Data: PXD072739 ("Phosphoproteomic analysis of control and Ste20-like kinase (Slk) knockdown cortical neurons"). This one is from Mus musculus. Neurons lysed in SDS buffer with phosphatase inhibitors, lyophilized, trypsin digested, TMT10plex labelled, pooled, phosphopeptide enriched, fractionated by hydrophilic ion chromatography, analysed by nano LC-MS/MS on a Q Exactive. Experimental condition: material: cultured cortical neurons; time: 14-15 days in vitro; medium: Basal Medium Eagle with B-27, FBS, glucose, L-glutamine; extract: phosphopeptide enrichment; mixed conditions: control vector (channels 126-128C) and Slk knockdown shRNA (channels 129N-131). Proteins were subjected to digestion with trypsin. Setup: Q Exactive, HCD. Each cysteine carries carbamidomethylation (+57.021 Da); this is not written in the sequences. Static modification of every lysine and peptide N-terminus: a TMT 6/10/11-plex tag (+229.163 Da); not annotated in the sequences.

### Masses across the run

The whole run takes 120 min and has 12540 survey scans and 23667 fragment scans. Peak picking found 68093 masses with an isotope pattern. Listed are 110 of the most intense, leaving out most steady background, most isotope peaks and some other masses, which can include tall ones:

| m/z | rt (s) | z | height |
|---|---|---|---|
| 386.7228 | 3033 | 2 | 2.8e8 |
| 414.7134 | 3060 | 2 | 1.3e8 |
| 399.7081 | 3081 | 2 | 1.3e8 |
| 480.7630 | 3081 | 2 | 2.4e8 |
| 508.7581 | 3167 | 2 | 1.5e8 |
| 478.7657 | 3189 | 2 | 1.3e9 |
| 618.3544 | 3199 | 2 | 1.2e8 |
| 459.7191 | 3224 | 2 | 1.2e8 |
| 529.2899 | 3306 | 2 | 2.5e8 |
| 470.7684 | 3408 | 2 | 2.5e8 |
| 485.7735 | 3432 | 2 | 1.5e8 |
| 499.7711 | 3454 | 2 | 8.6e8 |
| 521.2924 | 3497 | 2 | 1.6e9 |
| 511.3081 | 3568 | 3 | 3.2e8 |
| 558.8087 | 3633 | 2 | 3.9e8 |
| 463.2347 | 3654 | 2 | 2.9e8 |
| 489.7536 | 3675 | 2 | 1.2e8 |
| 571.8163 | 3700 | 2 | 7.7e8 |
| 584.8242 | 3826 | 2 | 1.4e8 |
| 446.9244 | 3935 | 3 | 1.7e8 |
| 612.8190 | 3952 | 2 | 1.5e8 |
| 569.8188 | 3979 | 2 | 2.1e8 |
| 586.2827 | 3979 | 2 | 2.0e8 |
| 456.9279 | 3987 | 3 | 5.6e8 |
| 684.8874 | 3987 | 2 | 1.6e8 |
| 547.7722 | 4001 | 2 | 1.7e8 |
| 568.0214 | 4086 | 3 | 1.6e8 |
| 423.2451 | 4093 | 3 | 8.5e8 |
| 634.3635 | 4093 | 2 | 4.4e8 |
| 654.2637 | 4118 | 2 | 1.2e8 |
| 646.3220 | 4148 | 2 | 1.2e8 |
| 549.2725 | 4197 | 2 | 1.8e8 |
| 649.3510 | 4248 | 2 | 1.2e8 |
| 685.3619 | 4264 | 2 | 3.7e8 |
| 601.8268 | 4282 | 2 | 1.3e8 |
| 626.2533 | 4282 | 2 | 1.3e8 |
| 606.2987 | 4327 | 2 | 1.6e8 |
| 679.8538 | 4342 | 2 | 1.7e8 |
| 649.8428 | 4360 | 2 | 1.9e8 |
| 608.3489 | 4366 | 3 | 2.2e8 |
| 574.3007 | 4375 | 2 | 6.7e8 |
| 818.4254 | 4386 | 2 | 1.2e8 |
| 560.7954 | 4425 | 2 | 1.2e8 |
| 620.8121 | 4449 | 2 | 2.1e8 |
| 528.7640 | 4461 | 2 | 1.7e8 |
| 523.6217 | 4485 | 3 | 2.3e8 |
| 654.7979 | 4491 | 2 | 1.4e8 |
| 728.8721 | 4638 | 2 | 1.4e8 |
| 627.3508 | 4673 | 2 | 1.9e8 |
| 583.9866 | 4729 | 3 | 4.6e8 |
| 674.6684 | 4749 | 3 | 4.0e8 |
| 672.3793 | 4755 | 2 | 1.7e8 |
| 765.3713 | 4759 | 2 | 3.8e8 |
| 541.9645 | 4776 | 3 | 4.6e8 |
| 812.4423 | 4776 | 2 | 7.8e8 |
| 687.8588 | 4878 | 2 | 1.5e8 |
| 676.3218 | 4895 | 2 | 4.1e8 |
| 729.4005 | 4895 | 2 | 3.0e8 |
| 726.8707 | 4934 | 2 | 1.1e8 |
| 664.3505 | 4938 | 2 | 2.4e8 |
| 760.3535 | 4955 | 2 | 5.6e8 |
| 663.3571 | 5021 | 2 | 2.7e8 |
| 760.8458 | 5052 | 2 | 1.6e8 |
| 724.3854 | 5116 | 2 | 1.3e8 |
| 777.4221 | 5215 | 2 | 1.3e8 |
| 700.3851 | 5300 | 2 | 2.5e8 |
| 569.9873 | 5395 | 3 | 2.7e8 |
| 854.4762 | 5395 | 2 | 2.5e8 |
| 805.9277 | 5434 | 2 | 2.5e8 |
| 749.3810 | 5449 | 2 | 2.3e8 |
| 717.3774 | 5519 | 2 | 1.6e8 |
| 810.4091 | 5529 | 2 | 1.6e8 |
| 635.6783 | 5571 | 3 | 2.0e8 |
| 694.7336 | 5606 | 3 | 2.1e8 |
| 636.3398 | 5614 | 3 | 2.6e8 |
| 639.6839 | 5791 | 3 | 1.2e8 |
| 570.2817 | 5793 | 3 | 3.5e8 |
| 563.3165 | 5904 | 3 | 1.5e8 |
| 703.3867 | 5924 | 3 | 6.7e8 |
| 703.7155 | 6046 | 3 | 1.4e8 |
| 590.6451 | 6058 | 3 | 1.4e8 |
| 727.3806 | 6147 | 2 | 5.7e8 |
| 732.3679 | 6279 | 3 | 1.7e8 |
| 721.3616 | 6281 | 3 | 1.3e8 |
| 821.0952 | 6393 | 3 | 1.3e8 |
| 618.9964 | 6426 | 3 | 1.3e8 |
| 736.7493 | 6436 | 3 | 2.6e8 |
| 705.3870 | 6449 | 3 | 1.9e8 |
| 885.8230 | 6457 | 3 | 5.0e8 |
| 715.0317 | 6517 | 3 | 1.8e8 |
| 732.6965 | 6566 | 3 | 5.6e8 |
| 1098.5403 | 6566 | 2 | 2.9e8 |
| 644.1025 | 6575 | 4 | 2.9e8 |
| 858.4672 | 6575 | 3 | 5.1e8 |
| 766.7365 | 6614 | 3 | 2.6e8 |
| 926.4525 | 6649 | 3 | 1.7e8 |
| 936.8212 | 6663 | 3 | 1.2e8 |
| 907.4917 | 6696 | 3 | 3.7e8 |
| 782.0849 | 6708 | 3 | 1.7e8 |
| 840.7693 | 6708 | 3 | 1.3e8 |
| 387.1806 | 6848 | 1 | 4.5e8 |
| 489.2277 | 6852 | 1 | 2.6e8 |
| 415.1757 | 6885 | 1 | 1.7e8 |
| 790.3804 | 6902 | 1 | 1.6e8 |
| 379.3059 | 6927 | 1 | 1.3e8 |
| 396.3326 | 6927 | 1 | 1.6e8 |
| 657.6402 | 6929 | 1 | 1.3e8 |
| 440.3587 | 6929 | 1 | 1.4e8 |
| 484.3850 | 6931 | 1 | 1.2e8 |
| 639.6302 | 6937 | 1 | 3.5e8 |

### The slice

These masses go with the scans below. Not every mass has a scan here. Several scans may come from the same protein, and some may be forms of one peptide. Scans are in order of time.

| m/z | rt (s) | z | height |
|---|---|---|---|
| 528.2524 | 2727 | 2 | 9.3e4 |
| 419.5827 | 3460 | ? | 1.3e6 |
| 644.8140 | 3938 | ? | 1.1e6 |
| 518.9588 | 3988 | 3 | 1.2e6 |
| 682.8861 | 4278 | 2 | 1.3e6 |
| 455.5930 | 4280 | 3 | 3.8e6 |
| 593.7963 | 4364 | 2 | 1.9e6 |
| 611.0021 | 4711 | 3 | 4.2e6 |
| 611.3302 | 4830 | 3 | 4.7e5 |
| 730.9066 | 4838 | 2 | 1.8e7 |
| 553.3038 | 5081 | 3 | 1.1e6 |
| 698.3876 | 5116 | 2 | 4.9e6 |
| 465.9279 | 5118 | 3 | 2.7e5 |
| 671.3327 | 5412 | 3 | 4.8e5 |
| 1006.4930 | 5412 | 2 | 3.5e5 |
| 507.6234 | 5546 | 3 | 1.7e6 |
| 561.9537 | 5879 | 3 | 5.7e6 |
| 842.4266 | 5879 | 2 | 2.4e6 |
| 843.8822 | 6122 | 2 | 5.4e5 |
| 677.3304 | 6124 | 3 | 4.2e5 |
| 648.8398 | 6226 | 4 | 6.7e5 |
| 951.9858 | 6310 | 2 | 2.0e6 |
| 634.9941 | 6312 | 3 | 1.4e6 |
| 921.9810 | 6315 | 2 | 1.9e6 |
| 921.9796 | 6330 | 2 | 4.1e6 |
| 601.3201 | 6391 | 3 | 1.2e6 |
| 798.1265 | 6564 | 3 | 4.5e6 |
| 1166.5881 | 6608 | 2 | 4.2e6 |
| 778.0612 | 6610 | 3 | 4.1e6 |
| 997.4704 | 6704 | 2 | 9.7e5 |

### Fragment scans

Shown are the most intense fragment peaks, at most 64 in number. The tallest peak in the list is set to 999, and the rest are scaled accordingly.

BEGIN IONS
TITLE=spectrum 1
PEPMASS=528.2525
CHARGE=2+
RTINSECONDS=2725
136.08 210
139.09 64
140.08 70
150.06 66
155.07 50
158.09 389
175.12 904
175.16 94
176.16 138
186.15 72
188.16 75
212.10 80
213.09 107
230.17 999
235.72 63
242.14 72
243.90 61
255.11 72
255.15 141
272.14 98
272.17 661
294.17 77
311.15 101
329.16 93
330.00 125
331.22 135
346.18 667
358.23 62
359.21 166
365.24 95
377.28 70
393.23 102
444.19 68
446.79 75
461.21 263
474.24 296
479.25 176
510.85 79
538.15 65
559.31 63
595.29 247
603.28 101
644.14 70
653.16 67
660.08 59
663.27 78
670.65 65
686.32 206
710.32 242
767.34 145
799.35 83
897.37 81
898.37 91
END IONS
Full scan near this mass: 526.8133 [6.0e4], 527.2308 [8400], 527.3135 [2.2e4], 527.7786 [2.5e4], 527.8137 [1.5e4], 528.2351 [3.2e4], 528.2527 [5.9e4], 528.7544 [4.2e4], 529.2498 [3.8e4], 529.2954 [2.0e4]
Match: YSDDGNR [very likely]
Protein: RAB11-binding protein RELCH (Relch, Q148V7)
Explained peaks: 175.12 -> y1 | 346.18 -> y3 | 461.21 -> y4 | 663.27 -> y6 | 393.23 -> b1 | 595.29 -> b3 | 710.32 -> b4 | 767.34 -> b5 | 158.09 -> y1-NH3 | 272.14 -> y2-NH3 | 329.16 -> y3-NH3 | 444.19 -> y4-NH3 | 365.24 -> a1 | 136.08 -> immonium Y | 230.17 -> whole tag

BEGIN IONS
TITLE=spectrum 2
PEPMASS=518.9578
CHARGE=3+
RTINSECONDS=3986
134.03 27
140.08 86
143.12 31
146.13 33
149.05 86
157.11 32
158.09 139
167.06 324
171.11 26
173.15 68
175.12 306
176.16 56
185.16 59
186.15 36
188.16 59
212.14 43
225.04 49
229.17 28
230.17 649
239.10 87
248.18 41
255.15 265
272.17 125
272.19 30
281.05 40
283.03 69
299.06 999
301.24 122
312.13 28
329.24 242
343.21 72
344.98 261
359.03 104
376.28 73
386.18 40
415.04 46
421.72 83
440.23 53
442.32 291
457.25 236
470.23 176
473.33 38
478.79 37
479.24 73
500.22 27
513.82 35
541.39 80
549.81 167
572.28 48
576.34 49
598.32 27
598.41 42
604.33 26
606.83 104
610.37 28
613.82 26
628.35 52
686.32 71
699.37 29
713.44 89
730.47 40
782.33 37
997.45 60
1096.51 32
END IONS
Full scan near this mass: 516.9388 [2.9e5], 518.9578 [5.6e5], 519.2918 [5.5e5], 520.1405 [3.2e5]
Match: VLVGDRNDNAPR [near certain]
Protein: a variant or close relative of Protocadherin gamma subfamily A, 7 (Pcdhga7, Q6DD96)
Explained peaks: 175.12 -> y1 | 272.17 -> y2 | 343.21 -> y3 | 457.25 -> y4 | 572.28 -> y5 | 686.32 -> y6 | 421.72 -> y7++ | 613.82 -> y11++ | 329.24 -> b1 | 442.32 -> b2 | 541.39 -> b3 | 598.41 -> b4 | 713.44 -> b5 | 549.81 -> b8++ | 606.83 -> b9++ | 157.11 -> y1-H2O | 158.09 -> y1-NH3 | 255.15 -> y2-NH3 | 440.23 -> y4-NH3 | 997.45 -> y9-NH3 | 1096.51 -> y10-NH3 | 598.32 -> b9-NH3++ | 301.24 -> a1 | 386.18 -> int. DRN | 500.22 -> int. RNDN | 230.17 -> whole tag

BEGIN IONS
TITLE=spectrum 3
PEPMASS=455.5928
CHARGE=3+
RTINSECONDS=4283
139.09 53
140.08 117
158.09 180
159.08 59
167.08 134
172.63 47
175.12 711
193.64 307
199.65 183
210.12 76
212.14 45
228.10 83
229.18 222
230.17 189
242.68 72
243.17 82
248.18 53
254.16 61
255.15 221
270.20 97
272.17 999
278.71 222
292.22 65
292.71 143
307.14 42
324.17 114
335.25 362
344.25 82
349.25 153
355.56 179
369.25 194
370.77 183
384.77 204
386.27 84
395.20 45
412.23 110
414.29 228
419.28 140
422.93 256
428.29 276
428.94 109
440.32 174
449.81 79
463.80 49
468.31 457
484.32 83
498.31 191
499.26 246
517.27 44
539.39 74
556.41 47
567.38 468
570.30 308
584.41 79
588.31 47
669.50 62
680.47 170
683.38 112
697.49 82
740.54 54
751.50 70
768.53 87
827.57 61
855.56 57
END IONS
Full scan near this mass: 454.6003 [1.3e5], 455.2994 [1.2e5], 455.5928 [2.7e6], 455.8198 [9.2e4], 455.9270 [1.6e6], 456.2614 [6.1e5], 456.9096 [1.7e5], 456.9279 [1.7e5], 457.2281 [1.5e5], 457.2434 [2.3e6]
Match: RVVLASAS[+79.9663]PR [near certain]
Protein: Uncharacterized protein (1810009N02Rik, Q9D927)
Explained peaks: 175.12 -> y1 | 272.17 -> y2 | 386.27 -> b1 | 193.64 -> b1++ | 243.17 -> b2++ | 584.41 -> b3 | 292.71 -> b3++ | 697.49 -> b4 | 349.25 -> b4++ | 768.53 -> b5 | 384.77 -> b5++ | 855.56 -> b6 | 428.29 -> b6++ | 463.80 -> b7++ | 158.09 -> y1-NH3 | 254.16 -> y2-H2O | 255.15 -> y2-NH3 | 412.23 -> y4-H3PO4 | 499.26 -> y5-H3PO4 | 570.30 -> y6-H3PO4 | 683.38 -> y7-H3PO4 | 468.31 -> b2-NH3 | 567.38 -> b3-NH3 | 680.47 -> b4-NH3 | 751.50 -> b5-NH3 | 419.28 -> b6-H2O++ | 498.31 -> b8-H3PO4++ | 556.41 -> a3 | 669.50 -> a4 | 740.54 -> a5 | 827.57 -> a6 | 422.93 -> prec-H3PO4+++ | 159.08 -> int. AS | 230.17 -> whole tag

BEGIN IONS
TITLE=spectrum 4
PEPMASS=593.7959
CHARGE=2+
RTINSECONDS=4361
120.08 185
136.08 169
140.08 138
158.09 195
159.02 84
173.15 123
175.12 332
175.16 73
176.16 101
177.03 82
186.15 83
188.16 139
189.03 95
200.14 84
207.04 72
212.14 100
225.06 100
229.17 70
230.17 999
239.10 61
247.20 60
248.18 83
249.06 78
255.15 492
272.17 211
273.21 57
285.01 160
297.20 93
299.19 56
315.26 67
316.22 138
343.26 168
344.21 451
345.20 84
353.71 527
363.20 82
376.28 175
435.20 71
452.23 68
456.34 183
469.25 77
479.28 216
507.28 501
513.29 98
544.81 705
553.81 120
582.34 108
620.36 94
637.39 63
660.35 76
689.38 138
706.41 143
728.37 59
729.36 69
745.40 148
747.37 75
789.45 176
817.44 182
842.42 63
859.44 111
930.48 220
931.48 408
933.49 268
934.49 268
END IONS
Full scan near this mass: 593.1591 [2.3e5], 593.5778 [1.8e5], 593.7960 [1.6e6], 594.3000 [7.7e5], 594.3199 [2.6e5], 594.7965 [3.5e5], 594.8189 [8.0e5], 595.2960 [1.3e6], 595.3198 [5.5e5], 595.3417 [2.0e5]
Match: NYLS[+79.9663]QPR [near certain]
Protein: V-type proton ATPase subunit B, brain isoform (Atp6v1b2, P62814)
Explained peaks: 175.12 -> y1 | 272.17 -> y2 | 344.21 -> b1 | 507.28 -> b2 | 620.36 -> b3 | 158.09 -> y1-NH3 | 255.15 -> y2-NH3 | 469.25 -> y4-H3PO4 | 582.34 -> y5-H3PO4 | 745.40 -> y6-H3PO4 | 689.38 -> b4-H3PO4 | 817.44 -> b5-H3PO4 | 316.22 -> a1 | 479.28 -> a2 | 544.81 -> prec-H3PO4++ | 136.08 -> immonium Y | 230.17 -> whole tag

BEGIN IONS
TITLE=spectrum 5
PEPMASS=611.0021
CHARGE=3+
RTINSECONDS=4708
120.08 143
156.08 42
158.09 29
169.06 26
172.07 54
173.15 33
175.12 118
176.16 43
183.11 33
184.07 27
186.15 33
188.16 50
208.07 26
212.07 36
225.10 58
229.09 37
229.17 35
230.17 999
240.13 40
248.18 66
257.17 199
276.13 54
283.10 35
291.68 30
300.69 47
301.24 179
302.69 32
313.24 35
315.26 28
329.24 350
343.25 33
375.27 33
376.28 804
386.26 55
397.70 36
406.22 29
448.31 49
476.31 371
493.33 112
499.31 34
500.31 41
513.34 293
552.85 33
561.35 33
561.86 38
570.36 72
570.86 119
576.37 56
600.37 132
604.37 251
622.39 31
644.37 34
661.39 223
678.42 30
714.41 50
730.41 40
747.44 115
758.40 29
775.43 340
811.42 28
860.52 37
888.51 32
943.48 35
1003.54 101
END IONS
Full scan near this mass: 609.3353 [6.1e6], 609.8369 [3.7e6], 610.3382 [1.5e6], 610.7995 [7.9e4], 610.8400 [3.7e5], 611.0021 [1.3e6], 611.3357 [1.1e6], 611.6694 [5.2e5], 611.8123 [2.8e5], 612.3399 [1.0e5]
Match: VFQGNLDNNSHK [near certain]
Protein: Lactadherin (Mfge8, P21956)
Explained peaks: 376.28 -> y1 | 513.34 -> y2 | 257.17 -> y2++ | 600.37 -> y3 | 300.69 -> y3++ | 714.41 -> y4 | 943.48 -> y6 | 329.24 -> b1 | 476.31 -> b2 | 604.37 -> b3 | 661.39 -> b4 | 775.43 -> b5 | 888.51 -> b6 | 1003.54 -> b7 | 291.68 -> y3-H2O++ | 811.42 -> y5-NH3 | 406.22 -> y5-NH3++ | 644.37 -> b4-NH3 | 758.40 -> b5-NH3 | 301.24 -> a1 | 448.31 -> a2 | 576.37 -> a3 | 747.44 -> a5 | 860.52 -> a6 | 172.07 -> int. GN | 225.10 -> int. SH | 229.09 -> int. NN | 276.13 -> int. FQ | 120.08 -> immonium F | 230.17 -> whole tag

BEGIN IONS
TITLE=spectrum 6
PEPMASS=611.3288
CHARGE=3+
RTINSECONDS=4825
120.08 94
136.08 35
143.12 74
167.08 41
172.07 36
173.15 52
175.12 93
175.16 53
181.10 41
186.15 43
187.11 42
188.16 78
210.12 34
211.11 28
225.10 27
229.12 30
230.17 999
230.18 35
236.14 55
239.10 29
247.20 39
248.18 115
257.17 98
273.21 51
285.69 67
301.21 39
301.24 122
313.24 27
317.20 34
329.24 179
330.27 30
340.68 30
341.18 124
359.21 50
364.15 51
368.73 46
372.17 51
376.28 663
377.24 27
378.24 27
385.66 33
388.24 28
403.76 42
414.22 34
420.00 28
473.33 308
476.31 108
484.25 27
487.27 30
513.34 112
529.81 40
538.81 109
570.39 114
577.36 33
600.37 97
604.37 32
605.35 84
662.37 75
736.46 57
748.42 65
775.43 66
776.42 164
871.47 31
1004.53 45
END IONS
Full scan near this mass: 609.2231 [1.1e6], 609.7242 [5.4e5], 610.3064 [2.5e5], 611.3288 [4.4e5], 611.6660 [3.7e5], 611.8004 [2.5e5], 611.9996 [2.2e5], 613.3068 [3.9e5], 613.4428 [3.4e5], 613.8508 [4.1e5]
Against scan 5, this peptide measures about 0.98 Da heavier. Recurring here: that scan's b1, b2, y1, y2, y2++ and y3. Moved by the same mass: scan 5's b3 to 605.35, b4 to 662.37, b5 to 776.42, b7 to 1004.53.
Match: VFQ[+0.9840]GNLDNNSHK [very likely]
Protein: Lactadherin (Mfge8, P21956)
Explained peaks: 376.28 -> y1 | 513.34 -> y2 | 257.17 -> y2++ | 600.37 -> y3 | 329.24 -> b1 | 476.31 -> b2 | 605.35 -> b3 | 662.37 -> b4 | 776.42 -> b5 | 1004.53 -> b7 | 301.24 -> a1 | 577.36 -> a3 | 748.42 -> a5 | 120.08 -> immonium F | 230.17 -> whole tag

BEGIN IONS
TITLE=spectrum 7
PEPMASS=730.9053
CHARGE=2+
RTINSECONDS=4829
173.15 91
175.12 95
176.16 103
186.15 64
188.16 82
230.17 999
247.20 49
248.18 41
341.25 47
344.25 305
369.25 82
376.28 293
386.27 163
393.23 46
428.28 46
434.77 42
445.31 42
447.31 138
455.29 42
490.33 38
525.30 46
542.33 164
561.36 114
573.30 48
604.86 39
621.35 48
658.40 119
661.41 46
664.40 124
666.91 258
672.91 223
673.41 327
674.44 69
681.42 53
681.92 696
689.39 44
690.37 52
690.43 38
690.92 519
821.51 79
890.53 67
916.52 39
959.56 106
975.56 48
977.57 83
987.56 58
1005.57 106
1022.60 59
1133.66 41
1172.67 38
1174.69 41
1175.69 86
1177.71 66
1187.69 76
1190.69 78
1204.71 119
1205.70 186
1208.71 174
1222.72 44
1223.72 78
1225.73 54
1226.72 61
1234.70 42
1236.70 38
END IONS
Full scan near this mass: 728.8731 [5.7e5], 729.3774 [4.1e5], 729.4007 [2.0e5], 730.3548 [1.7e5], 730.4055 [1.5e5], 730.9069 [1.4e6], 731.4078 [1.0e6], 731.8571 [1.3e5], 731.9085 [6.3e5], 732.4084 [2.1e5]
Match: RSS[+79.9663]FLNAK [likely]; RS[+79.9663]SFLNAK [long shot]
Protein: Rap guanine nucleotide exchange factor 2 (Rapgef2, Q8CHG7)
Explained peaks, assuming the first: 376.28 -> y1 | 447.31 -> y2 | 561.36 -> y3 | 674.44 -> y4 | 821.51 -> y5 | 386.27 -> b1 | 890.53 -> y6-H3PO4 | 977.57 -> y7-H3PO4 | 455.29 -> b2-H2O | 542.33 -> b3-H3PO4 | 689.39 -> b4-H3PO4 | 916.52 -> b6-H3PO4 | 987.56 -> b7-H3PO4 | 445.31 -> a2 | 681.92 -> prec-H3PO4++ | 230.17 -> whole tag

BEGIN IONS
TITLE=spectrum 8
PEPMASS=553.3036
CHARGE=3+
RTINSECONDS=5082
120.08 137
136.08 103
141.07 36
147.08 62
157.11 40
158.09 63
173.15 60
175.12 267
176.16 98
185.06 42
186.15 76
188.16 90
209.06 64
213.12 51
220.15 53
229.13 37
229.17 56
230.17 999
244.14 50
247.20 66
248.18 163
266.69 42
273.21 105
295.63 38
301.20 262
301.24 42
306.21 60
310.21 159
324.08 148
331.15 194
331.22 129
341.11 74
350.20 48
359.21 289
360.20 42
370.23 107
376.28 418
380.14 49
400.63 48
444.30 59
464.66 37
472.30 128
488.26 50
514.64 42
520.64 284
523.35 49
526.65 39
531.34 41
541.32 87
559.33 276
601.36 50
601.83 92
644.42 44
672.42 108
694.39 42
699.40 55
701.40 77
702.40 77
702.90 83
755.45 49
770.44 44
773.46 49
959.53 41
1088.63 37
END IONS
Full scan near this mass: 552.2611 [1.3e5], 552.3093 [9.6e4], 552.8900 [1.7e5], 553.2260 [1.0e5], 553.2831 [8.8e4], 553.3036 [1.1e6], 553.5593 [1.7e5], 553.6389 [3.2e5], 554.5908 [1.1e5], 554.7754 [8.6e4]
Match: EISLTADS[+79.9663]RK [very likely]
Protein: a variant or close relative of Protocadherin gamma subfamily A, 7 (Pcdhga7, Q6DD96)
Explained peaks: 376.28 -> y1 | 266.69 -> y2++ | 359.21 -> b1 | 472.30 -> b2 | 559.33 -> b3 | 672.42 -> b4 | 773.46 -> b5 | 959.53 -> b7 | 301.20 -> y3-H3PO4++ | 1088.63 -> y8-H3PO4 | 601.36 -> y9-H3PO4++ | 541.32 -> b3-H2O | 755.45 -> b5-H2O | 331.22 -> a1 | 444.30 -> a2 | 531.34 -> a3 | 644.42 -> a4 | 520.64 -> prec-H3PO4+++ | 230.17 -> whole tag

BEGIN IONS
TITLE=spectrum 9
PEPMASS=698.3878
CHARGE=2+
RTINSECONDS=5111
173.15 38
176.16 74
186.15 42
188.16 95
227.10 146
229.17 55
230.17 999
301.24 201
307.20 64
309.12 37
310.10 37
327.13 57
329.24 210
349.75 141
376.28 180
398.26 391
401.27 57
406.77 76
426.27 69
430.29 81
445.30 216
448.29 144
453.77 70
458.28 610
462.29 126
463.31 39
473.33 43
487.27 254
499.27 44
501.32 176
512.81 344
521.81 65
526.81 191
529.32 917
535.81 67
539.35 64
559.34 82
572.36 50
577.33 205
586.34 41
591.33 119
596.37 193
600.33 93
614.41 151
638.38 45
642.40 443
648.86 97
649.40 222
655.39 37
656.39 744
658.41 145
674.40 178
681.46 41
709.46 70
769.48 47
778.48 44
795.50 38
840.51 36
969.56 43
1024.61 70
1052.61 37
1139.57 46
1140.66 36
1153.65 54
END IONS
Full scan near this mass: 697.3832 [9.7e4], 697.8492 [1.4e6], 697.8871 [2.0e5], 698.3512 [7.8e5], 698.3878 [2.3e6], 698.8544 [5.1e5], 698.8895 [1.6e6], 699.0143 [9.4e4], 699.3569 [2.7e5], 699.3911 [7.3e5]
Match: VEAIPNS[+79.9663]K [near certain]
Protein: Neutral amino acid transporter A (Slc1a4, O35874)
Explained peaks: 376.28 -> y1 | 329.24 -> b1 | 458.28 -> b2 | 529.32 -> b3 | 642.40 -> b4 | 445.30 -> y2-H3PO4 | 559.34 -> y3-H3PO4 | 656.39 -> y4-H3PO4 | 769.48 -> y5-H3PO4 | 840.51 -> y6-H3PO4 | 969.56 -> y7-H3PO4 | 301.24 -> a1 | 430.29 -> a2 | 501.32 -> a3 | 614.41 -> a4 | 649.40 -> prec-H3PO4++ | 230.17 -> whole tag

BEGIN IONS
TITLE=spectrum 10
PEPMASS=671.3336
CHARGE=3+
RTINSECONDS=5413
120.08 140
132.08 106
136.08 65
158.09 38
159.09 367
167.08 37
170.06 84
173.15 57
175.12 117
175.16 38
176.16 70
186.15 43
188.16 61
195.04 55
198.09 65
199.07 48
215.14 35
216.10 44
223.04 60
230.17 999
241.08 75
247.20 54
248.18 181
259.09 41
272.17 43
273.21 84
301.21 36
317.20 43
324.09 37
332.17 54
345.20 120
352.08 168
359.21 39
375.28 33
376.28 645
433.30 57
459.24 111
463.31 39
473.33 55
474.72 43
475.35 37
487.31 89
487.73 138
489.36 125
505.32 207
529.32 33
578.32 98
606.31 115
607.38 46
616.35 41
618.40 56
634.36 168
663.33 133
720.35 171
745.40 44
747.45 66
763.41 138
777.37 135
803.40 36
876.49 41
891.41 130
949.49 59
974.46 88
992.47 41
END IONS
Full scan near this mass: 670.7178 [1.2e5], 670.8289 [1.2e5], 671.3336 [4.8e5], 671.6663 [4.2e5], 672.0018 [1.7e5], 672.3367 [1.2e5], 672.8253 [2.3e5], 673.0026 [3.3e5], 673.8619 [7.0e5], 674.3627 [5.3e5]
Match: DNFGGGNTAWEEEK [near certain]
Protein: Protein disulfide isomerase Creld1 (Creld1, Q91XD7)
Explained peaks: 376.28 -> y1 | 505.32 -> y2 | 634.36 -> y3 | 763.41 -> y4 | 949.49 -> y5 | 345.20 -> b1 | 459.24 -> b2 | 606.31 -> b3 | 663.33 -> b4 | 720.35 -> b5 | 777.37 -> b6 | 891.41 -> b7 | 992.47 -> b8 | 487.31 -> y2-H2O | 616.35 -> y3-H2O | 745.40 -> y4-H2O | 974.46 -> b8-H2O | 317.20 -> a1 | 578.32 -> a3 | 241.08 -> int. EE-H2O | 259.09 -> int. EE | 120.08 -> immonium F | 159.09 -> immonium W | 230.17 -> whole tag

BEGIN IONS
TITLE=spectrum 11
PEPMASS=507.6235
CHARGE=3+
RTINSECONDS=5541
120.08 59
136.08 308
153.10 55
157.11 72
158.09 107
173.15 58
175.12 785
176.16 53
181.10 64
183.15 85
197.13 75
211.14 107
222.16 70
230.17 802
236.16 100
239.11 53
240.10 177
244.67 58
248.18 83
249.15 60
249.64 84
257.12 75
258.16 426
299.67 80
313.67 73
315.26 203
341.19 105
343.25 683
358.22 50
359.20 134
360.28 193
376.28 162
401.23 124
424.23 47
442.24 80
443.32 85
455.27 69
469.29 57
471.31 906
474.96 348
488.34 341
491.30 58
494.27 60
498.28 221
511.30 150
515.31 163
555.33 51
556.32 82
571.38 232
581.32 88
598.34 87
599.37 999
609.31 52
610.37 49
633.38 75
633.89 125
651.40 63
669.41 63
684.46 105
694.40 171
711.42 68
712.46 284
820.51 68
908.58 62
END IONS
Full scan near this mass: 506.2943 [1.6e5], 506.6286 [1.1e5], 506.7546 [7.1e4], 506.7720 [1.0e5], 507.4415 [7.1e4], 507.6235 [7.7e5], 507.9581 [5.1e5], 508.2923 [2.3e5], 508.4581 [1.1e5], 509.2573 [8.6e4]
Match: LQQLLT[+79.9663]PSRR [near certain]
Protein: DENN domain-containing protein 4B (Dennd4b, Q3U1Y4)
Explained peaks: 175.12 -> y1 | 515.31 -> y4 | 258.16 -> y4++ | 343.25 -> b1 | 471.31 -> b2 | 599.37 -> b3 | 712.46 -> b4 | 157.11 -> y1-H2O | 158.09 -> y1-NH3 | 401.23 -> y3-NH3 | 498.28 -> y4-NH3 | 249.15 -> y4-H2O++ | 249.64 -> y4-NH3++ | 598.34 -> y5-H3PO4 | 299.67 -> y5-H3PO4++ | 711.42 -> y6-H3PO4 | 908.58 -> b6-H3PO4 | 315.26 -> a1 | 443.32 -> a2 | 571.38 -> a3 | 684.46 -> a4 | 474.96 -> prec-H3PO4+++ | 257.12 -> int. QQ | 341.19 -> int. PSR | 230.17 -> whole tag

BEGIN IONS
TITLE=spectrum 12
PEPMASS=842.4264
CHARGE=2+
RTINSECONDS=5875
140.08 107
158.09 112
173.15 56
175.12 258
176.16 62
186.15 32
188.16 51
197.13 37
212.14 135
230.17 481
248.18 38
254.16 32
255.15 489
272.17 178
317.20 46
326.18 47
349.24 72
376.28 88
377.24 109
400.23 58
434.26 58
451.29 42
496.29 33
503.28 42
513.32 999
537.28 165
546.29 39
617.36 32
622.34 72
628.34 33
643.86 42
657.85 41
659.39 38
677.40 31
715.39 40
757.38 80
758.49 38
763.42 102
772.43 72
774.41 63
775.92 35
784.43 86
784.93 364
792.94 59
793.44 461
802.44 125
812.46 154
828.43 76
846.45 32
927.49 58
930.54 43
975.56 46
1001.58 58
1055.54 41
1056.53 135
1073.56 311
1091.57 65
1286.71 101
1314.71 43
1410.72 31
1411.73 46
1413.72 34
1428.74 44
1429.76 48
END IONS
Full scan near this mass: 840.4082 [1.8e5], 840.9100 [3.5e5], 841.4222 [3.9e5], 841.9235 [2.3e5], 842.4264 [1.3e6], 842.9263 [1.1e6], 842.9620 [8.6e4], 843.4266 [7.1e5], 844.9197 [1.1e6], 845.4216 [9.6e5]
Match: FGS[+79.9663]RDALDLGAPR [near certain]
Protein: Cadherin EGF LAG seven-pass G-type receptor 3 (Celsr3, Q91ZI0)
Explained peaks: 175.12 -> y1 | 272.17 -> y2 | 400.23 -> y4 | 513.32 -> y5 | 628.34 -> y6 | 812.46 -> y8 | 927.49 -> y9 | 377.24 -> b1 | 434.26 -> b2 | 158.09 -> y1-NH3 | 254.16 -> y2-H2O | 255.15 -> y2-NH3 | 326.18 -> y3-NH3 | 496.29 -> y5-NH3 | 503.28 -> b3-H3PO4 | 659.39 -> b4-H3PO4 | 774.41 -> b5-H3PO4 | 1073.56 -> b8-H3PO4 | 537.28 -> b8-H3PO4++ | 622.34 -> b10-H3PO4++ | 1314.71 -> b11-H3PO4 | 657.85 -> b11-H3PO4++ | 349.24 -> a1 | 793.44 -> prec-H3PO4++ | 230.17 -> whole tag

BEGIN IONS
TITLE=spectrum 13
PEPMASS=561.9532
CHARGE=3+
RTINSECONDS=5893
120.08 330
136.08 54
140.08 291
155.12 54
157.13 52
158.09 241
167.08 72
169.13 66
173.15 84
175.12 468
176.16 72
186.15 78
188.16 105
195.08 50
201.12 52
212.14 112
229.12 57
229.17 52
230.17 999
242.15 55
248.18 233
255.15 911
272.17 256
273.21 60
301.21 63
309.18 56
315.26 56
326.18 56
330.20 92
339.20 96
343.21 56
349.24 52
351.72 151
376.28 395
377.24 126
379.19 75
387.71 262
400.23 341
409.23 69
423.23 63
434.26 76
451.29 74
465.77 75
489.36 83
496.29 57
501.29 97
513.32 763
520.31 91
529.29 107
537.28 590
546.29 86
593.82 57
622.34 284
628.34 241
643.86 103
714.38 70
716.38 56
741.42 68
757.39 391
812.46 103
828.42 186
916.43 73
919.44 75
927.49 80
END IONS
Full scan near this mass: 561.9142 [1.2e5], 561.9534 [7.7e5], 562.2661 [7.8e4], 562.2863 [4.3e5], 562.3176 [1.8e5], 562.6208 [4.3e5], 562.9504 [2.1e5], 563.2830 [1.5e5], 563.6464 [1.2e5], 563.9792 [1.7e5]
The same neutral mass as scan 12, in a different charge state and at about the same time. Recurring here: scan 12's b2, y1, y2, y4, y5, y6, y8 and y9.
Match: FGS[+79.9663]RDALDLGAPR [near certain]
Protein: Cadherin EGF LAG seven-pass G-type receptor 3 (Celsr3, Q91ZI0)
Explained peaks: 175.12 -> y1 | 272.17 -> y2 | 343.21 -> y3 | 400.23 -> y4 | 513.32 -> y5 | 628.34 -> y6 | 741.42 -> y7 | 812.46 -> y8 | 927.49 -> y9 | 377.24 -> b1 | 434.26 -> b2 | 158.09 -> y1-NH3 | 255.15 -> y2-NH3 | 326.18 -> y3-NH3 | 496.29 -> y5-NH3 | 330.20 -> b4-H3PO4++ | 387.71 -> b5-H3PO4++ | 423.23 -> b6-H3PO4++ | 537.28 -> b8-H3PO4++ | 593.82 -> b9-H3PO4++ | 622.34 -> b10-H3PO4++ | 349.24 -> a1 | 529.29 -> prec-H3PO4+++ | 201.12 -> int. LD-CO | 229.12 -> int. LD | 242.15 -> int. LGA | 339.20 -> int. LGAP | 120.08 -> immonium F | 230.17 -> whole tag

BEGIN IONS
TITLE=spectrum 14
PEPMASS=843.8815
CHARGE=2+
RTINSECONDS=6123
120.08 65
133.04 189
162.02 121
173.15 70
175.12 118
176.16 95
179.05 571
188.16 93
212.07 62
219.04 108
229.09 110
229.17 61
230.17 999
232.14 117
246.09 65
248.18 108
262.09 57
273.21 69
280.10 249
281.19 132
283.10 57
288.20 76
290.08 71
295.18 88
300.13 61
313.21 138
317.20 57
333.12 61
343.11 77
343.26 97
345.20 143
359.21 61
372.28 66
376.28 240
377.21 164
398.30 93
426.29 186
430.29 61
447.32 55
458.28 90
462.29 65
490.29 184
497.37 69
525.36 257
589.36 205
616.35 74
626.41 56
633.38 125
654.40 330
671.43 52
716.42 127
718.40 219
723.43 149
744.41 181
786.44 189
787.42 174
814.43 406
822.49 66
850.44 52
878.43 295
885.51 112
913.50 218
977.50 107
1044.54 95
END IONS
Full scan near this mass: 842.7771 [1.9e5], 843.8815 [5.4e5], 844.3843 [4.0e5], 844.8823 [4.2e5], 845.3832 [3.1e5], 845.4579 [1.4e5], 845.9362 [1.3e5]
Match: M[+15.9949]IVECVMNNATC [near certain]
Protein: Fatty acid-binding protein 5 (Fabp5, Q05816)
Explained peaks: 179.05 -> y1 | 280.10 -> y2 | 377.21 -> b1 | 490.29 -> b2 | 589.36 -> b3 | 718.40 -> b4 | 878.43 -> b5 | 977.50 -> b6 | 262.09 -> y2-H2O | 333.12 -> y3-H2O | 426.29 -> b2-CH4SO | 525.36 -> b3-CH4SO | 654.40 -> b4-CH4SO | 814.43 -> b5-CH4SO | 913.50 -> b6-CH4SO | 1044.54 -> b7-CH4SO | 462.29 -> a2 | 850.44 -> a5 | 300.13 -> int. NNA | 133.04 -> immonium C(cam) | 230.17 -> whole tag

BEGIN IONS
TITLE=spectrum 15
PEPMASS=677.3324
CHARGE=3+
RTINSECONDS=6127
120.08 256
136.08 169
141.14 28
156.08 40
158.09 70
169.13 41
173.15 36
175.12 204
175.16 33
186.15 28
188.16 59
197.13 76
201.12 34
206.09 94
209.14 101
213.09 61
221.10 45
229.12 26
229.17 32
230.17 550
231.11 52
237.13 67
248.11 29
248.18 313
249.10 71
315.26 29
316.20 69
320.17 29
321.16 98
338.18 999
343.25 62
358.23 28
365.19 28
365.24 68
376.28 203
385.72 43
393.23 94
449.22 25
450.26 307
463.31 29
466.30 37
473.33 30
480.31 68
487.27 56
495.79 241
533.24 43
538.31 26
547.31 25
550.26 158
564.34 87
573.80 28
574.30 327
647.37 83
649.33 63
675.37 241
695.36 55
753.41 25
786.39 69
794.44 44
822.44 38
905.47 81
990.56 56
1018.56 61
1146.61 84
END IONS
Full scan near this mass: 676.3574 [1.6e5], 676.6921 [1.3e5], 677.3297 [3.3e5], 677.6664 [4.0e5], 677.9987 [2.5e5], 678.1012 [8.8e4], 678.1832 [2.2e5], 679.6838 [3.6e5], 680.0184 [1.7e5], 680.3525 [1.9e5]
Match: YGPQFT[+79.9663]LQHVPDYR [near certain]
Protein: Protocadherin gamma subfamily A, 7 (Pcdhga7, Q6DD96)
Explained peaks: 175.12 -> y1 | 338.18 -> y2 | 550.26 -> y4 | 649.33 -> y5 | 786.39 -> y6 | 393.23 -> b1 | 450.26 -> b2 | 547.31 -> b3 | 675.37 -> b4 | 822.44 -> b5 | 158.09 -> y1-NH3 | 320.17 -> y2-H2O | 321.16 -> y2-NH3 | 533.24 -> y4-NH3 | 449.22 -> y7-NH3++ | 905.47 -> b6-H3PO4 | 1018.56 -> b7-H3PO4 | 1146.61 -> b8-H3PO4 | 365.24 -> a1 | 647.37 -> a4 | 794.44 -> a5 | 169.13 -> int. VP-CO | 197.13 -> int. VP | 209.14 -> int. HV-CO | 213.09 -> int. PD | 237.13 -> int. HV | 365.19 -> int. QHV | 120.08 -> immonium F | 136.08 -> immonium Y | 230.17 -> whole tag

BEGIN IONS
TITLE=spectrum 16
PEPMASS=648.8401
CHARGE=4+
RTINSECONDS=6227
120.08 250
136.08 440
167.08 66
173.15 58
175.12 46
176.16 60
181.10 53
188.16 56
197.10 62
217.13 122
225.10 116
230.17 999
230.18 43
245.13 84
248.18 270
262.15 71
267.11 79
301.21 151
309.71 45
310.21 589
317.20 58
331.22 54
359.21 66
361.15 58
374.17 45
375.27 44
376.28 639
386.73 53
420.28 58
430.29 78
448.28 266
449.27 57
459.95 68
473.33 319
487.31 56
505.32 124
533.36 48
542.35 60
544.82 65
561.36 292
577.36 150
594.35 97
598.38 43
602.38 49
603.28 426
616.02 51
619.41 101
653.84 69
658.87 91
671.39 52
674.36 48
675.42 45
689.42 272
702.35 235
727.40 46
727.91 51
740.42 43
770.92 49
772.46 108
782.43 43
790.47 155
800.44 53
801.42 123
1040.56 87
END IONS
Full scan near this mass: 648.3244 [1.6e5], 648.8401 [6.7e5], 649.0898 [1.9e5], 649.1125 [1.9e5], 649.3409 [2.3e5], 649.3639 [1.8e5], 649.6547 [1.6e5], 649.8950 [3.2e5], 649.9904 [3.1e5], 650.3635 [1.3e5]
Match: AFLQTYSHEVS[+79.9663]LTADSRK picked at isotope +1 [toss-up]; AFLQTYSHEVSLT[+79.9663]ADSRK picked at isotope +1 [toss-up]
Protein: Protocadherin gamma subfamily A, 7 (Pcdhga7, Q6DD96)
Explained peaks, assuming the first: 376.28 -> y1 | 619.41 -> y3 | 310.21 -> y3++ | 301.21 -> b1 | 448.28 -> b2 | 561.36 -> b3 | 689.42 -> b4 | 790.47 -> b5 | 1040.56 -> b7 | 653.84 -> b9++ | 602.38 -> y3-NH3 | 544.82 -> y8-H3PO4++ | 594.35 -> y9-H3PO4++ | 658.87 -> y10-H3PO4++ | 727.40 -> y11-H3PO4++ | 770.92 -> y12-H3PO4++ | 772.46 -> b5-H2O | 420.28 -> a2 | 533.36 -> a3 | 197.10 -> int. SH-CO | 225.10 -> int. SH | 267.11 -> int. HE | 120.08 -> immonium F | 136.08 -> immonium Y | 230.17 -> whole tag | 727.91 -> y11-H3PO4++ isotope

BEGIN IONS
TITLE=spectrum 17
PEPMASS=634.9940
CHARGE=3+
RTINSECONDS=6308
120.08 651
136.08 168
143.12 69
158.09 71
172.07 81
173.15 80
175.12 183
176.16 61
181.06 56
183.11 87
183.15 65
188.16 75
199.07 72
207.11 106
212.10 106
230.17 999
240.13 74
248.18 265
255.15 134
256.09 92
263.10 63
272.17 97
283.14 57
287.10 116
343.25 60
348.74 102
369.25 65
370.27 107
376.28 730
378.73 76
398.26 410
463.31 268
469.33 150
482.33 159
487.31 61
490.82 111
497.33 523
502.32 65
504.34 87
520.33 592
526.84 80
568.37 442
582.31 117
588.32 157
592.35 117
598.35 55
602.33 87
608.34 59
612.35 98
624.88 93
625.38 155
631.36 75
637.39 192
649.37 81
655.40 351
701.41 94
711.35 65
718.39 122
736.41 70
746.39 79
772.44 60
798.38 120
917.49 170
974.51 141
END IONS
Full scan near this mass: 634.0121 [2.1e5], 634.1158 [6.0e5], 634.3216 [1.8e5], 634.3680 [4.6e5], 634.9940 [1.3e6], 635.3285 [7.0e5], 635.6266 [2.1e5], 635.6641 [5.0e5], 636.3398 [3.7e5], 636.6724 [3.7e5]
Match: PAVAS[+79.9663]FNGLSEGSK picked at isotope +1 [very likely]
Protein: Microtubule-associated protein 1B (Map1b, P14873)
Explained peaks: 376.28 -> y1 | 463.31 -> y2 | 520.33 -> y3 | 649.37 -> y4 | 736.41 -> y5 | 398.26 -> b2 | 497.33 -> b3 | 568.37 -> b4 | 502.32 -> y3-H2O | 631.36 -> y4-H2O | 718.39 -> y5-H2O | 637.39 -> b5-H3PO4 | 370.27 -> a2 | 469.33 -> a3 | 172.07 -> int. NG | 120.08 -> immonium F | 230.17 -> whole tag

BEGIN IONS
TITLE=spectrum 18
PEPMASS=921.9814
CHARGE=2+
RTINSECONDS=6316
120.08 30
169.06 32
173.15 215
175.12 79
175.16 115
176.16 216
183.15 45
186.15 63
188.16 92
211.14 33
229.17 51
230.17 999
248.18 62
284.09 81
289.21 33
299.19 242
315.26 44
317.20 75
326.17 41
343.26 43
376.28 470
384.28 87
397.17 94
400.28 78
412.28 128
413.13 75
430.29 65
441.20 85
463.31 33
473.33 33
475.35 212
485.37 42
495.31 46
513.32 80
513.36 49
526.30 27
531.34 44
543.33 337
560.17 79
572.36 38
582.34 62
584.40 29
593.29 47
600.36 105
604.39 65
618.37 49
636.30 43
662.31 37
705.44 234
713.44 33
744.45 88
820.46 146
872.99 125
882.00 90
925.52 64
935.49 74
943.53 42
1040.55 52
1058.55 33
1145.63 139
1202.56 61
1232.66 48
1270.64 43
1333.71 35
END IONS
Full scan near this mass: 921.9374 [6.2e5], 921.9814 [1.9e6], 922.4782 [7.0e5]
Match: S[+79.9663]LTSPLDDTEVK [likely]; SLTS[+79.9663]PLDDTEVK [long shot]
Protein: Vesicle-associated membrane protein-associated protein B (Vapb, Q9QY76)
Explained peaks, assuming the first: 376.28 -> y1 | 475.35 -> y2 | 604.39 -> y3 | 705.44 -> y4 | 820.46 -> y5 | 935.49 -> y6 | 1145.63 -> y8 | 1232.66 -> y9 | 1333.71 -> y10 | 397.17 -> b1 | 412.28 -> b2-H3PO4 | 513.32 -> b3-H3PO4 | 593.29 -> b3-H2O | 600.36 -> b4-H3PO4 | 925.52 -> b7-H3PO4 | 1040.55 -> b8-H3PO4 | 1270.64 -> b10-H3PO4 | 872.99 -> prec-H3PO4++ | 326.17 -> int. PLD | 441.20 -> int. PLDD | 230.17 -> whole tag

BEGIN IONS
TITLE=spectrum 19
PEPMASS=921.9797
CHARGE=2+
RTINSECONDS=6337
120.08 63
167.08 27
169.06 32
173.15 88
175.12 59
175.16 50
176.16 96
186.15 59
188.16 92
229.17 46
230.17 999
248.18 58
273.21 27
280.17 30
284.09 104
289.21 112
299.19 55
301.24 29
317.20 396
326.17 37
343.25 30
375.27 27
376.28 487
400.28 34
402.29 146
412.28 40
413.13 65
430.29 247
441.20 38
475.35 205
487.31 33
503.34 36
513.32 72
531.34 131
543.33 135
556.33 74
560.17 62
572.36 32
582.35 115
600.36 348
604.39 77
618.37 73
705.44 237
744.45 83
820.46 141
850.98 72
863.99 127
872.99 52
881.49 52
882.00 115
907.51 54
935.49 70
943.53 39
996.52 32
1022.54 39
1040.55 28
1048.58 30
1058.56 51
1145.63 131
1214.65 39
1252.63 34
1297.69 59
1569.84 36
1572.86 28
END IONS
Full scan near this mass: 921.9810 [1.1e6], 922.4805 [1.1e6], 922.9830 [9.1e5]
Match: SLTS[+79.9663]PLDDTEVK [near certain]
Protein: Vesicle-associated membrane protein-associated protein B (Vapb, Q9QY76)
Explained peaks: 376.28 -> y1 | 475.35 -> y2 | 604.39 -> y3 | 705.44 -> y4 | 820.46 -> y5 | 935.49 -> y6 | 1048.58 -> y7 | 1145.63 -> y8 | 317.20 -> b1 | 430.29 -> b2 | 531.34 -> b3 | 1214.65 -> y9-H3PO4 | 412.28 -> b2-H2O | 513.32 -> b3-H2O | 600.36 -> b4-H3PO4 | 1040.55 -> b8-H3PO4 | 289.21 -> a1 | 402.29 -> a2 | 503.34 -> a3 | 872.99 -> prec-H3PO4++ | 326.17 -> int. PLD | 441.20 -> int. PLDD | 230.17 -> whole tag

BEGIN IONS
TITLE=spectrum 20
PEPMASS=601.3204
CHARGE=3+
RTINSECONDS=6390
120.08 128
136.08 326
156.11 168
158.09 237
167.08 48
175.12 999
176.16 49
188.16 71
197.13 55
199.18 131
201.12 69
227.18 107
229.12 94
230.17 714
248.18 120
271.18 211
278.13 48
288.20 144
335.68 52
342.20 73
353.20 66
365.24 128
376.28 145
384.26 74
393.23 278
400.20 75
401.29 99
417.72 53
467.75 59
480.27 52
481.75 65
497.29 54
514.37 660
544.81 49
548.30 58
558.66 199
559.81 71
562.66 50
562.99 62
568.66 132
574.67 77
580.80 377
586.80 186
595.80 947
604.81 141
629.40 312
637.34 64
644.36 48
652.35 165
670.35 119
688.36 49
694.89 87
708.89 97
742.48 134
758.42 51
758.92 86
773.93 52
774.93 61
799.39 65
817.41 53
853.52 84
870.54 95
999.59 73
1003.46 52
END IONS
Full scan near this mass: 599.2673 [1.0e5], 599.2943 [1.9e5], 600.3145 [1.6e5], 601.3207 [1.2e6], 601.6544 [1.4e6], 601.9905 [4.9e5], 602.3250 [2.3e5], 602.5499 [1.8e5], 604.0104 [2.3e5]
Match: YSS[+79.9663]REQLDLLLR [very likely]; YS[+79.9663]SREQLDLLLR [long shot]
Protein: Cadherin EGF LAG seven-pass G-type receptor 3 (Celsr3, Q91ZI0)
Explained peaks, assuming the first: 175.12 -> y1 | 288.20 -> y2 | 401.29 -> y3 | 514.37 -> y4 | 629.40 -> y5 | 742.48 -> y6 | 870.54 -> y7 | 999.59 -> y8 | 393.23 -> b1 | 480.27 -> b2 | 158.09 -> y1-NH3 | 271.18 -> y2-NH3 | 384.26 -> y3-NH3 | 853.52 -> y7-NH3 | 353.20 -> b4-H3PO4++ | 417.72 -> b5-H3PO4++ | 481.75 -> b6-H3PO4++ | 595.80 -> b8-H3PO4++ | 652.35 -> b9-H3PO4++ | 708.89 -> b10-H3PO4++ | 365.24 -> a1 | 568.66 -> prec-H3PO4+++ | 199.18 -> int. LL-CO | 201.12 -> int. LD-CO | 227.18 -> int. LL | 229.12 -> int. LD | 342.20 -> int. LDL | 136.08 -> immonium Y | 230.17 -> whole tag

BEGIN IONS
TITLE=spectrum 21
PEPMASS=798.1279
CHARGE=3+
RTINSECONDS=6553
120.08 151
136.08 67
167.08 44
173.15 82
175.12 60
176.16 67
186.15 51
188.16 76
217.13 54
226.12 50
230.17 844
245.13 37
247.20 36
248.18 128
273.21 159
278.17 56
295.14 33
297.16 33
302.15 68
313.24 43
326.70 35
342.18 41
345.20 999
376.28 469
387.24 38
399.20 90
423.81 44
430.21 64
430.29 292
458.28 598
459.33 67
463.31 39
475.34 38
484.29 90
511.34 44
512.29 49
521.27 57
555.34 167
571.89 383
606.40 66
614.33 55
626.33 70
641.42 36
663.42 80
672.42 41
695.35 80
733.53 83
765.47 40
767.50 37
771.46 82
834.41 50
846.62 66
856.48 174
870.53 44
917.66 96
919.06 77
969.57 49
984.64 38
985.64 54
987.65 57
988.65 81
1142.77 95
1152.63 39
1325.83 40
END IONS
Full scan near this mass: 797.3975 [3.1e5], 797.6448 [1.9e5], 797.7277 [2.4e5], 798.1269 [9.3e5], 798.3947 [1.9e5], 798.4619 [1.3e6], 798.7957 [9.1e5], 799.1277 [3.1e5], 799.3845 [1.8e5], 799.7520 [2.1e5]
Match: DLPPFGINS[+79.9663]PQALKK [near certain]
Protein: Rap guanine nucleotide exchange factor 2 (Rapgef2, Q8CHG7)
Explained peaks: 376.28 -> y1 | 733.53 -> y2 | 846.62 -> y3 | 423.81 -> y3++ | 917.66 -> y4 | 459.33 -> y4++ | 1142.77 -> y6 | 571.89 -> y6++ | 345.20 -> b1 | 458.28 -> b2 | 555.34 -> b3 | 856.48 -> b6 | 969.57 -> b7 | 606.40 -> y7-H3PO4++ | 1325.83 -> y8-H3PO4 | 663.42 -> y8-H3PO4++ | 870.53 -> y12-H3PO4++ | 919.06 -> y13-H3PO4++ | 1152.63 -> b9-H3PO4 | 430.29 -> a2 | 765.47 -> prec-H3PO4+++ | 217.13 -> int. PF-CO | 226.12 -> int. PQ | 245.13 -> int. PF | 297.16 -> int. PQA | 302.15 -> int. PFG | 342.18 -> int. PPF | 399.20 -> int. PPFG | 512.29 -> int. PPFGI | 626.33 -> int. PPFGIN | 767.50 -> int. PQALK | 120.08 -> immonium F | 230.17 -> whole tag

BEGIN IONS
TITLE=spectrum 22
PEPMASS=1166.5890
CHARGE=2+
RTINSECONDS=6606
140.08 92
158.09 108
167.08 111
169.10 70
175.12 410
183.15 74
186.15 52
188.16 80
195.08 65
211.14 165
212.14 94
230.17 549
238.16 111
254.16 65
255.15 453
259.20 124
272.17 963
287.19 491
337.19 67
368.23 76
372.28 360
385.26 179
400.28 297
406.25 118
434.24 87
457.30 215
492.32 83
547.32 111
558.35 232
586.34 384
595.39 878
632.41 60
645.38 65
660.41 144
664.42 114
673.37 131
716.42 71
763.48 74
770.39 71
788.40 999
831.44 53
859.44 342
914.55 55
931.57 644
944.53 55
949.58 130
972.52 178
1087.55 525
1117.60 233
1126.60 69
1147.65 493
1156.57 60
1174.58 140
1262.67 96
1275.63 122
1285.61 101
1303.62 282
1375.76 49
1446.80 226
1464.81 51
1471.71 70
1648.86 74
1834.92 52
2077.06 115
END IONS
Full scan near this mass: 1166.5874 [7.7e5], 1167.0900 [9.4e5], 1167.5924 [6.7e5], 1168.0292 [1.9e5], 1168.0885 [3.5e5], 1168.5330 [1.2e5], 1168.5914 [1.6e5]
Match: GLGESDALDSEPAVS[+79.9663]PLLPR [near certain]
Protein: Tyrosine-protein kinase ABL1 (Abl1, P00520)
Explained peaks: 175.12 -> y1 | 272.17 -> y2 | 385.26 -> y3 | 595.39 -> y5 | 287.19 -> b1 | 400.28 -> b2 | 457.30 -> b3 | 586.34 -> b4 | 673.37 -> b5 | 788.40 -> b6 | 859.44 -> b7 | 972.52 -> b8 | 1087.55 -> b9 | 1174.58 -> b10 | 1303.62 -> b11 | 1471.71 -> b13 | 158.09 -> y1-NH3 | 254.16 -> y2-H2O | 255.15 -> y2-NH3 | 368.23 -> y3-NH3 | 664.42 -> y6-H3PO4 | 763.48 -> y7-H3PO4 | 931.57 -> y9-H3PO4 | 1147.65 -> y11-H3PO4 | 1262.67 -> y12-H3PO4 | 1375.76 -> y13-H3PO4 | 1446.80 -> y14-H3PO4 | 1648.86 -> y16-H3PO4 | 1834.92 -> y18-H3PO4 | 770.39 -> b6-H2O | 1156.57 -> b10-H2O | 1285.61 -> b11-H2O | 259.20 -> a1 | 372.28 -> a2 | 558.35 -> a4 | 645.38 -> a5 | 831.44 -> a7 | 944.53 -> a8 | 1275.63 -> a11 | 1117.60 -> prec-H3PO4++ | 169.10 -> int. PA | 183.15 -> int. PL-CO | 211.14 -> int. PL | 230.17 -> whole tag

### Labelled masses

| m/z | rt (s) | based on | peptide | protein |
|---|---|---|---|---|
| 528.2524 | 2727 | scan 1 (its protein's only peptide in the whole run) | YSDDGNR | Relch (rests on one peptide) |
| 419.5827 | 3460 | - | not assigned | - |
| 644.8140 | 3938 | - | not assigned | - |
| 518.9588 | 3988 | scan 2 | VLVGDRNDNAPR | a variant or close relative of Pcdhga7 |
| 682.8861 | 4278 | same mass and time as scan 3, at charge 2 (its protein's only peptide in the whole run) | RVVLASAS[+79.9663]PR | Uncharacterized protein (Q9D927) (rests on one peptide) |
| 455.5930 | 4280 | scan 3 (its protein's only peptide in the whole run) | RVVLASAS[+79.9663]PR | Uncharacterized protein (Q9D927) (rests on one peptide) |
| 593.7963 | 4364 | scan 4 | NYLS[+79.9663]QPR | Atp6v1b2 |
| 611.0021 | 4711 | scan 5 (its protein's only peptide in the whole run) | VFQGNLDNNSHK | Mfge8 (rests on one peptide) |
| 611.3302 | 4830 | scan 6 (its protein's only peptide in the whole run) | VFQ[+0.9840]GNLDNNSHK | Mfge8 (rests on one peptide) |
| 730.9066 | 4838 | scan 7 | RSS[+79.9663]FLNAK (site uncertain) | Rapgef2 |
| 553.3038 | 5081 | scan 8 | EISLTADS[+79.9663]RK | a variant or close relative of Pcdhga7 |
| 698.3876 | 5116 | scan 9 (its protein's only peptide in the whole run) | VEAIPNS[+79.9663]K | Slc1a4 (rests on one peptide) |
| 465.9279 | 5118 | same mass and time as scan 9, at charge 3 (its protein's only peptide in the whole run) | VEAIPNS[+79.9663]K | Slc1a4 (rests on one peptide) |
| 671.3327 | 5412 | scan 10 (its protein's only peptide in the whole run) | DNFGGGNTAWEEEK | Creld1 (rests on one peptide) |
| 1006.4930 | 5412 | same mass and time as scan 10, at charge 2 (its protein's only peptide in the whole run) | DNFGGGNTAWEEEK | Creld1 (rests on one peptide) |
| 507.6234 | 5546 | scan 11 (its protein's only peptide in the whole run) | LQQLLT[+79.9663]PSRR | Dennd4b (rests on one peptide) |
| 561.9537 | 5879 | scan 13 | FGS[+79.9663]RDALDLGAPR | Celsr3 |
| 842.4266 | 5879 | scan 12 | FGS[+79.9663]RDALDLGAPR | Celsr3 |
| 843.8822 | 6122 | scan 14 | M[+15.9949]IVECVMNNATC | Fabp5 |
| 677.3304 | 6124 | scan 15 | YGPQFT[+79.9663]LQHVPDYR | Pcdhga7 |
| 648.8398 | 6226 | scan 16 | AFLQTYSHEVS[+79.9663]LTADSRK picked at isotope +1 (site uncertain) | Pcdhga7 |
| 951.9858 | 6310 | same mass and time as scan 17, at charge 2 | PAVAS[+79.9663]FNGLSEGSK picked at isotope +1 | Map1b |
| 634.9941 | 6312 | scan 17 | PAVAS[+79.9663]FNGLSEGSK picked at isotope +1 | Map1b |
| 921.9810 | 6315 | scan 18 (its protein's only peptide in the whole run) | S[+79.9663]LTSPLDDTEVK (site uncertain) | Vapb (rests on one peptide) |
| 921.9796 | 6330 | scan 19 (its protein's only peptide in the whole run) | SLTS[+79.9663]PLDDTEVK | Vapb (rests on one peptide) |
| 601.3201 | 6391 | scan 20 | YSS[+79.9663]REQLDLLLR (site uncertain) | Celsr3 |
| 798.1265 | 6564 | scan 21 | DLPPFGINS[+79.9663]PQALKK | Rapgef2 |
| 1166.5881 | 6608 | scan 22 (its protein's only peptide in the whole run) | GLGESDALDSEPAVS[+79.9663]PLLPR | Abl1 (rests on one peptide) |
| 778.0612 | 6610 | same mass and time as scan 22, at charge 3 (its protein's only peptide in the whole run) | GLGESDALDSEPAVS[+79.9663]PLLPR | Abl1 (rests on one peptide) |
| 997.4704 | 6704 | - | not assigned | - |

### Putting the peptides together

- Scans 2, 8, 15 and 16: 4 peptides of Protocadherin gamma subfamily A, 7 (Pcdhga7, Q6DD96) or of its close relatives.
- Scans 7 and 21: 2 peptides of Rap guanine nucleotide exchange factor 2 (Rapgef2, Q8CHG7). These scans cover residues 958-965 and 1071-1085 of its 1496 residues.
- Scans 12, 13 and 20: 2 peptides of Cadherin EGF LAG seven-pass G-type receptor 3 (Celsr3, Q91ZI0). These scans cover residues 3057-3068 and 3131-3143 of its 3301 residues.